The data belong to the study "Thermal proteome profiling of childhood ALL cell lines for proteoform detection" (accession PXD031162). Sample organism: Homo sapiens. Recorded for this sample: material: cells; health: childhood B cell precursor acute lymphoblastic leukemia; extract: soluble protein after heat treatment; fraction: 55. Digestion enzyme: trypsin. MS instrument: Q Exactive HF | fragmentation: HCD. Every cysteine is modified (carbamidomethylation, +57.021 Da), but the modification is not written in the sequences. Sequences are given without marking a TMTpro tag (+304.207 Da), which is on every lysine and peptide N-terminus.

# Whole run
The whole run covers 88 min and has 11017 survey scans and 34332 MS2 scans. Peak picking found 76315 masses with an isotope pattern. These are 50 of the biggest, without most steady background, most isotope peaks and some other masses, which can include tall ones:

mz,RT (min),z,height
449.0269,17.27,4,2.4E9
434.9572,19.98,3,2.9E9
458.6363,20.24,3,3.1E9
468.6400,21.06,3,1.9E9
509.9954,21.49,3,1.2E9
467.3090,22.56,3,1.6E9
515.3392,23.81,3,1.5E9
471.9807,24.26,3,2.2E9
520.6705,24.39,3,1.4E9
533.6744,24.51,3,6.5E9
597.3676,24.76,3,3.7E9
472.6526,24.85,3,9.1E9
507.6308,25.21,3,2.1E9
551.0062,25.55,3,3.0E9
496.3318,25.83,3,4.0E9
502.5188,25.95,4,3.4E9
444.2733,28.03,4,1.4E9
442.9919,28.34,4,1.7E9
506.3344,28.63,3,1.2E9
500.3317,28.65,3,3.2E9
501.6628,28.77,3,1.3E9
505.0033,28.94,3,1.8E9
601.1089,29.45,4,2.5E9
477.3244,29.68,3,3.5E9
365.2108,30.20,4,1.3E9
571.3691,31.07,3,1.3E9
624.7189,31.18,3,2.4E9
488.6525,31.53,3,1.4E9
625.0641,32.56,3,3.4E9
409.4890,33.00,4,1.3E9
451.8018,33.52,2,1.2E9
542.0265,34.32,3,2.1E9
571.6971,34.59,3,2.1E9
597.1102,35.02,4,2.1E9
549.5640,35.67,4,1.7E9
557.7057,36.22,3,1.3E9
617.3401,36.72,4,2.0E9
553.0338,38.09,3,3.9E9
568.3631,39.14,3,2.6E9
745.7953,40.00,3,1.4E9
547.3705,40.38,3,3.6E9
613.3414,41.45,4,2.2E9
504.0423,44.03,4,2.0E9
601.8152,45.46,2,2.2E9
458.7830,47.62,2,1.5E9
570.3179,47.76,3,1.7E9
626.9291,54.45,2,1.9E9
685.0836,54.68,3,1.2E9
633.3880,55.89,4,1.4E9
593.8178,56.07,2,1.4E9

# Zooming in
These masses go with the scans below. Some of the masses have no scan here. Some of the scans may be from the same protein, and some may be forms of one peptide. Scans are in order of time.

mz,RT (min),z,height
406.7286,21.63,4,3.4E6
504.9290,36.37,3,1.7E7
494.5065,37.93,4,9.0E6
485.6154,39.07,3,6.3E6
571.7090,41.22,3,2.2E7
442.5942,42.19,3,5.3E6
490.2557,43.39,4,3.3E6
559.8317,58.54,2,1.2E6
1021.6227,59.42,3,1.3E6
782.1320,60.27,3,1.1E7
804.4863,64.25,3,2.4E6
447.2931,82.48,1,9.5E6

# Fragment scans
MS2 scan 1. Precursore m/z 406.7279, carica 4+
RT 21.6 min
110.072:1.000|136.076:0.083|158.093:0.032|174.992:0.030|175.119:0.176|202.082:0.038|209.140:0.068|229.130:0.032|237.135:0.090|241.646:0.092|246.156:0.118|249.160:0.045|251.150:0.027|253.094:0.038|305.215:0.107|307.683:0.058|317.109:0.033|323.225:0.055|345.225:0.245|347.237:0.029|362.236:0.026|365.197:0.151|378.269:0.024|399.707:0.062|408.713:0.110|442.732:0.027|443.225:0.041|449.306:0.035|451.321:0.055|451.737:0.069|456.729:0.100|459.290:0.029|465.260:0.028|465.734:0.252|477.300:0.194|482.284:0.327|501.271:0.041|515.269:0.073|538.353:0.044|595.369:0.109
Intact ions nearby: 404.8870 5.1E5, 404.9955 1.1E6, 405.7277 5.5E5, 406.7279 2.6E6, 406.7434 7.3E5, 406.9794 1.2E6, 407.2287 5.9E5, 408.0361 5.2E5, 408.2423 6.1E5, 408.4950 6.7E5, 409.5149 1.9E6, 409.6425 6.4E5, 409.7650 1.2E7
Potential peptides:
1. TAHDSNVLHVAR (confidence 0.99)
Protein: WD repeat-containing protein 41 (WDR41, Q9HAD4)
Annotated peaks:
175.119 y1
246.156 y2
345.225 y3
482.284 y4
241.646 y4^2+
595.369 y5
477.300 b2
307.683 b3^2+
365.197 b4^2+
408.713 b5^2+
465.734 b6^2+
515.269 b7^2+
158.093 y1-17
229.130 y2-17
465.260 y4-17
459.290 b2-18
399.707 b5-18^2+
456.729 b6-18^2+
378.269 a1
449.306 a2
202.082 SN internal
209.140 HV-28 internal
237.135 HV internal
251.150 LH internal
253.094 HD internal
317.109 DSN internal
110.072 imm. H
305.215 tag ion

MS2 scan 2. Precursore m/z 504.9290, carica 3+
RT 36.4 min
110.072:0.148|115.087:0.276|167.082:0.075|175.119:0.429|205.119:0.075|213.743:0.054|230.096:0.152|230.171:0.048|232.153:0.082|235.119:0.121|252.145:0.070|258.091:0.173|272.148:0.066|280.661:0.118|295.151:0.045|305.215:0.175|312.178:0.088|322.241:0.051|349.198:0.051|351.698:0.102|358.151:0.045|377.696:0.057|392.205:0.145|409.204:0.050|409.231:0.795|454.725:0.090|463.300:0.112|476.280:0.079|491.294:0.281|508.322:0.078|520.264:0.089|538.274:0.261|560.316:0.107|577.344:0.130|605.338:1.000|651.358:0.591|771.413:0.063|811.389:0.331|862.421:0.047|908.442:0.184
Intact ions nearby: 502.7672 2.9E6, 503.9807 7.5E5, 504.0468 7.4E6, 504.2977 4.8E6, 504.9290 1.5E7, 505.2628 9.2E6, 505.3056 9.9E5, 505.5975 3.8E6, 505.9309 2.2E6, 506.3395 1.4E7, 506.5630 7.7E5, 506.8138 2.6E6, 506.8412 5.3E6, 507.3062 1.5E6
Potential peptides:
1. WNPCLEPHR (confidence 0.99)
Protein: Biotinidase (BTD, P43251)
Annotated peaks:
175.119 y1
312.178 y2
409.231 y3
205.119 y3^2+
538.274 y4
651.358 y5
811.389 y6
908.442 y7
454.725 y7^2+
491.294 b1
605.338 b2
862.421 b4
295.151 y2-17
392.205 y3-17
520.264 y4-18
463.300 a1
577.344 a2
230.096 PC-28 internal
235.119 PH internal
258.091 PC internal
110.072 imm. H
305.215 tag ion

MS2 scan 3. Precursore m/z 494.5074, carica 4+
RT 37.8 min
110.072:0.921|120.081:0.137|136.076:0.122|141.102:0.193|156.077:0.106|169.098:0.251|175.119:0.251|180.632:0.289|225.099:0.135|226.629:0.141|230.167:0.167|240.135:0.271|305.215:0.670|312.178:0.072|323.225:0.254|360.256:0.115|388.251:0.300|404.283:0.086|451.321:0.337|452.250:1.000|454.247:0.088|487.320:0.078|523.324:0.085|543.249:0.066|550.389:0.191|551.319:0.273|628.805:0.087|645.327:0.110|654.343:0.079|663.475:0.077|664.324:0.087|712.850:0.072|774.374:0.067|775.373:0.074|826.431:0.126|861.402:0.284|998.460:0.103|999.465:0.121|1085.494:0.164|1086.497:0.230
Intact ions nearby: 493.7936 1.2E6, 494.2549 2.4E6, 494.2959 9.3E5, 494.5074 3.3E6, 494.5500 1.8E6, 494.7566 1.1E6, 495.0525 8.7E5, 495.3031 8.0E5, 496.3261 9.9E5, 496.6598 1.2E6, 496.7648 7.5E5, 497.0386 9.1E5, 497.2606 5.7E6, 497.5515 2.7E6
Potential peptides:
1. M(ox)VPAAVSHSEFWHR at M+1 (confidence 0.99)
Protein: BSD domain-containing protein 1 (BSDC1, Q9NW68)
Annotated peaks:
175.119 y1
312.178 y2
645.327 y4
774.374 y5
861.402 y6
998.460 y7
1085.494 y8
543.249 y8^2+
452.250 b1
551.319 b2
487.320 b2-64
523.324 a2
141.102 PA-28 internal
169.098 PA internal
225.099 SH internal
240.135 PAA internal
110.072 imm. H
120.081 imm. F
305.215 tag ion
775.373 y5 M+1
999.465 y7 M+1
1086.497 y8 M+1

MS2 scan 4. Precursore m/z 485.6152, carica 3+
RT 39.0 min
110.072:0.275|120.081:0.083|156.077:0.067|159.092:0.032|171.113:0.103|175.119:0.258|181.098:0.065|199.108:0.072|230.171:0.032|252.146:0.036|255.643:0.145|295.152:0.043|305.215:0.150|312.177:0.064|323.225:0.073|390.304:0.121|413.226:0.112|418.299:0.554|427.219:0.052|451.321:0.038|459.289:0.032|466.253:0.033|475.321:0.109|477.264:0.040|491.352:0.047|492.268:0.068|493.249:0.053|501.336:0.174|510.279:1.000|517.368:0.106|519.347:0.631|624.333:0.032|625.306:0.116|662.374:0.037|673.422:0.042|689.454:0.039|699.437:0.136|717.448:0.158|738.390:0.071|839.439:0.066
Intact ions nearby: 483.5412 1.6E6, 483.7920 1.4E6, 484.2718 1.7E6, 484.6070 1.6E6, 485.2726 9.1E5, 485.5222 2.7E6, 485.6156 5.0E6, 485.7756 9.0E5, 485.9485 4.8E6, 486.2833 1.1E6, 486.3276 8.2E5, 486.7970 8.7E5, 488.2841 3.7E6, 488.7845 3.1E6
Potential peptides:
1. LTPTLDPTHR (confidence 0.99)
Protein: Isoform 2 of N-alpha-acetyltransferase 80 (NAA80, Q93015-2)
Annotated peaks:
175.119 y1
312.177 y2
413.226 y3
510.279 y4
255.643 y4^2+
625.306 y5
738.390 y6
839.439 y7
418.299 b1
519.347 b2
717.448 b4
295.152 y2-17
492.268 y4-18
493.249 y4-17
501.336 b2-18
699.437 b4-18
390.304 a1
491.352 a2
689.454 a4
171.113 TP-28 internal
181.098 TP-18 internal
199.108 TP internal
427.219 PTLD internal
110.072 imm. H
305.215 tag ion

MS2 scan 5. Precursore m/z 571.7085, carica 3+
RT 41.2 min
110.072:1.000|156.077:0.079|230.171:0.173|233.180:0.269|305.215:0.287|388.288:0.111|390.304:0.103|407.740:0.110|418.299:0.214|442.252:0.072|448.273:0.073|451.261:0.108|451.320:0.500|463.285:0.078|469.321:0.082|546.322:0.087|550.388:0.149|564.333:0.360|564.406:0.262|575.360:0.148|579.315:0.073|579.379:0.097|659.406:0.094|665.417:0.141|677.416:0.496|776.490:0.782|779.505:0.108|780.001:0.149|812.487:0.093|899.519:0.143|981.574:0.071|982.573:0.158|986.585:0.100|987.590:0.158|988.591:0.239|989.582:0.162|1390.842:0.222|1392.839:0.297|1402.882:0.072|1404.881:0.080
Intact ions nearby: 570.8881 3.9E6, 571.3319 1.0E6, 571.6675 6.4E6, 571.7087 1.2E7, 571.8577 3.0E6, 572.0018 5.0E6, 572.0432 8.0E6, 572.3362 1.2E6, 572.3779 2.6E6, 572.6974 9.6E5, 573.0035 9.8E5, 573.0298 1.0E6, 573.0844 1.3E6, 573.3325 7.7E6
Potential peptides:
1. ISKPDLK (confidence 0.95)
Protein: Microtubule-associated protein 1A (MAP1A, P78559)
Annotated peaks:
451.320 y1
564.406 y2
776.490 y4
418.299 b1
469.321 b3^2+
575.360 b5^2+
390.304 a1
305.215 tag ion

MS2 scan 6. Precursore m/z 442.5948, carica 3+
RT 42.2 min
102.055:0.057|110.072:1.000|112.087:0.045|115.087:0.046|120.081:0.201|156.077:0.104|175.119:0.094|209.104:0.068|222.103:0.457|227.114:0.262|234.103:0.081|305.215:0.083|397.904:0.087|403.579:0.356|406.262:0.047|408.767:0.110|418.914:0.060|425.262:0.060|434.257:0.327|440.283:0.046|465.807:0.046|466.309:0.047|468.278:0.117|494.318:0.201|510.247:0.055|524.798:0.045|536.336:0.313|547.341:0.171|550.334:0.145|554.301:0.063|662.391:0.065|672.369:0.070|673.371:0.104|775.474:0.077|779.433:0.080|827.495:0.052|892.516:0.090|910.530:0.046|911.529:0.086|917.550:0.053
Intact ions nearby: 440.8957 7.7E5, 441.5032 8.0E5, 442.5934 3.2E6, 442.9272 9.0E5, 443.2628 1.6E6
Potential peptides:
1. EILRPWHA (confidence 0.95)
Protein: Metastasis-associated protein MTA1 (MTA1, Q13330)
Annotated peaks:
227.114 y2
510.247 y4
779.433 y6
892.516 y7
434.257 b1
547.341 b2
408.767 b4^2+
550.334 b6^2+
209.104 y2-18
406.262 a1
102.055 imm. E
110.072 imm. H
112.087 imm. R-17
305.215 tag ion

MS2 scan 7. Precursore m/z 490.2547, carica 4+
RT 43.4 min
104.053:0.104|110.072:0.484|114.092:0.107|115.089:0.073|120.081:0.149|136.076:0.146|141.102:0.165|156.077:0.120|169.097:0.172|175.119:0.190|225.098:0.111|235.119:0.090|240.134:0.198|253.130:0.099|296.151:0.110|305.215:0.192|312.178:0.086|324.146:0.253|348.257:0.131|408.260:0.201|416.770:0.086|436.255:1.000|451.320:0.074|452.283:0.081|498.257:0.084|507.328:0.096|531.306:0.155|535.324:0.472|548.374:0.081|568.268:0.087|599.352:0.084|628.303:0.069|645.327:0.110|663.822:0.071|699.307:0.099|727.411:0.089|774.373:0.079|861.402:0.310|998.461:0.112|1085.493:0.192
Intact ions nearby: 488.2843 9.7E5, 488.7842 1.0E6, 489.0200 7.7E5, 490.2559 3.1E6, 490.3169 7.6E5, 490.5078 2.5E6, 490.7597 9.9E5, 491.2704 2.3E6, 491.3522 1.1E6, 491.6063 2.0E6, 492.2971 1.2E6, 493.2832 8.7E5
Potential peptides:
1. MVPAAVSHSEFWHR (confidence 0.90)
Protein: BSD domain-containing protein 1 (BSDC1, Q9NW68)
Annotated peaks:
175.119 y1
312.178 y2
498.257 y3
645.327 y4
774.373 y5
861.402 y6
998.461 y7
1085.493 y8
628.303 y10^2+
663.822 y11^2+
436.255 b1
535.324 b2
408.260 a1
507.328 a2
141.102 PA-28 internal
169.097 PA internal
225.098 SH internal
240.134 PAA internal
296.151 WH-28 internal
324.146 WH internal
104.053 imm. M
110.072 imm. H
120.081 imm. F
305.215 tag ion

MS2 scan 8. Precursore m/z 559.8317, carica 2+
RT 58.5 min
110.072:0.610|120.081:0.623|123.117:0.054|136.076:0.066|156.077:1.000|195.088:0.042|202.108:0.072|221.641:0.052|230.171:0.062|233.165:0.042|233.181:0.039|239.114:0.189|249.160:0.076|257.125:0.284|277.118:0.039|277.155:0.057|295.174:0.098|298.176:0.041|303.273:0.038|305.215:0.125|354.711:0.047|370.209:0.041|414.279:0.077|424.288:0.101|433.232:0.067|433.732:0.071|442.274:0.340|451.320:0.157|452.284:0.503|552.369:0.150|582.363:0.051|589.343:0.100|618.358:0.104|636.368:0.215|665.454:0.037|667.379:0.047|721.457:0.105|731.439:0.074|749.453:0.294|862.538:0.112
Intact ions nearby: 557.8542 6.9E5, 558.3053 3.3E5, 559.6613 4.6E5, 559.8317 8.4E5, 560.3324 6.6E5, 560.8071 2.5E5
Potential peptides:
1. FPSLLTH (confidence 0.98)
Protein: Large ribosomal subunit protein uL1 (RPL10A, P62906)
Annotated peaks:
156.077 y1
257.125 y2
370.209 y3
667.379 y6
452.284 b1
636.368 b3
749.453 b4
862.538 b5
239.114 y2-18
618.358 b3-18
731.439 b4-18
424.288 a1
721.457 a4
298.176 PSL internal
110.072 imm. H
120.081 imm. F
305.215 tag ion

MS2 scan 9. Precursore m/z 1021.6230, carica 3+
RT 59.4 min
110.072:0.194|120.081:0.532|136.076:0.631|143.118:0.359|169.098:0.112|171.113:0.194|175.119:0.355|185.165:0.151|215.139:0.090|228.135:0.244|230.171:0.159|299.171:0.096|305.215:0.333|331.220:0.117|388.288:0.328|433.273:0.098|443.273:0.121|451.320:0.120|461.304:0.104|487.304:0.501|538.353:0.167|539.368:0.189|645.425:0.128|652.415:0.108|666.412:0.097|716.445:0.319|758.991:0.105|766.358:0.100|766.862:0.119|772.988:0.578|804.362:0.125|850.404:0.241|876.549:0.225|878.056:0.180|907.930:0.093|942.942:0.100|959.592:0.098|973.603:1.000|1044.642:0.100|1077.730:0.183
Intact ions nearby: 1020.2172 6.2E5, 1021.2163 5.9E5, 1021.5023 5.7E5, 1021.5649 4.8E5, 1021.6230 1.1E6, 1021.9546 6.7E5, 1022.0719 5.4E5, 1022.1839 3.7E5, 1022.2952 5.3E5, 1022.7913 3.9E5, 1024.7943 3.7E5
Potential peptides:
1. QLVKPEQLPIYTAPPLQSK (confidence 0.99)
Protein: MICOS complex subunit MIC27 (APOOL, Q6UXV4)
Annotated peaks:
451.320 y1
538.353 y2
666.412 y3
876.549 y5
973.603 y6
487.304 y6^2+
1044.642 y7
433.273 b1
645.425 b3
1077.730 b4
539.368 b4^2+
652.415 b6^2+
716.445 b7^2+
772.988 b8^2+
878.056 b10^2+
959.592 b11^2+
169.098 AP internal
136.076 imm. Y
305.215 tag ion

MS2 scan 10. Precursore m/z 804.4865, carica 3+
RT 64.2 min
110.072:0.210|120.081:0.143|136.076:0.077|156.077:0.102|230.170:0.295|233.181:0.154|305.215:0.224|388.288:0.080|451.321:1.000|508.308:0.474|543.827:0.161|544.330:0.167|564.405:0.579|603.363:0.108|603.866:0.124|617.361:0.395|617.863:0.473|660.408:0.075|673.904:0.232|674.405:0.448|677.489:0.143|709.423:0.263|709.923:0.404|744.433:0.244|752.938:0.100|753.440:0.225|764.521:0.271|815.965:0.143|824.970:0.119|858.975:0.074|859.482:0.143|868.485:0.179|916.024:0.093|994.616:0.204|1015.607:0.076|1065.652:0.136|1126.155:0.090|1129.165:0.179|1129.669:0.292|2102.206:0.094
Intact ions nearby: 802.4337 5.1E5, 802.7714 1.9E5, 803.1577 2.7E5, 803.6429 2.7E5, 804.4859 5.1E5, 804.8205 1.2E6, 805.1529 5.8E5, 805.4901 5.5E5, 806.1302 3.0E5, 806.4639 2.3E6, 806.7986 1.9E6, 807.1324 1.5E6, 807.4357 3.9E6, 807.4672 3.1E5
Potential peptides:
1. KYDAFLASE(me)SLIK (confidence 0.90)
Protein: Large ribosomal subunit protein uL1 (RPL10A, P62906)
Annotated peaks:
451.321 y1
564.405 y2
677.489 y3
764.521 y4
994.616 y6
1065.652 y7
1015.607 b3
508.308 b3^2+
543.827 b4^2+
617.361 b5^2+
673.904 b6^2+
709.423 b7^2+
752.938 b8^2+
858.975 b10-18^2+
120.081 imm. F
136.076 imm. Y
305.215 tag ion
544.330 b4^2+ M+1
617.863 b5^2+ M+1
709.923 b7^2+ M+1
859.482 b10-18^2+ M+1

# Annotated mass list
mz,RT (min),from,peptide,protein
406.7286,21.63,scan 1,TAHDSNVLHVAR,WDR41
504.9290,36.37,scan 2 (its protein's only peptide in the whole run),WNPCLEPHR,BTD (rests on one peptide)
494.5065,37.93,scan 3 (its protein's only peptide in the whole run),M(ox)VPAAVSHSEFWHR at M+1,BSDC1 (rests on one peptide)
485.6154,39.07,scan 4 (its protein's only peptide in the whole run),LTPTLDPTHR,NAA80 (rests on one peptide)
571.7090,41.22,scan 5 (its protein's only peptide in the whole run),ISKPDLK,MAP1A (rests on one peptide)
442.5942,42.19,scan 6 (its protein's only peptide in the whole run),EILRPWHA,MTA1 (rests on one peptide)
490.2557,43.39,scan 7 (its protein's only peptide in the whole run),MVPAAVSHSEFWHR,BSDC1 (rests on one peptide)
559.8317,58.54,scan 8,FPSLLTH,RPL10A
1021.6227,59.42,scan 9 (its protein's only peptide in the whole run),QLVKPEQLPIYTAPPLQSK,APOOL (rests on one peptide)
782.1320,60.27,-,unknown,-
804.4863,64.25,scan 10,KYDAFLASE(me)SLIK,RPL10A
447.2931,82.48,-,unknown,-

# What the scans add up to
- Scans 8 and 10: 2 peptides of Large ribosomal subunit protein uL1 (RPL10A, P62906). These scans cover residues 106-118 and 134-140 of its 217 residues.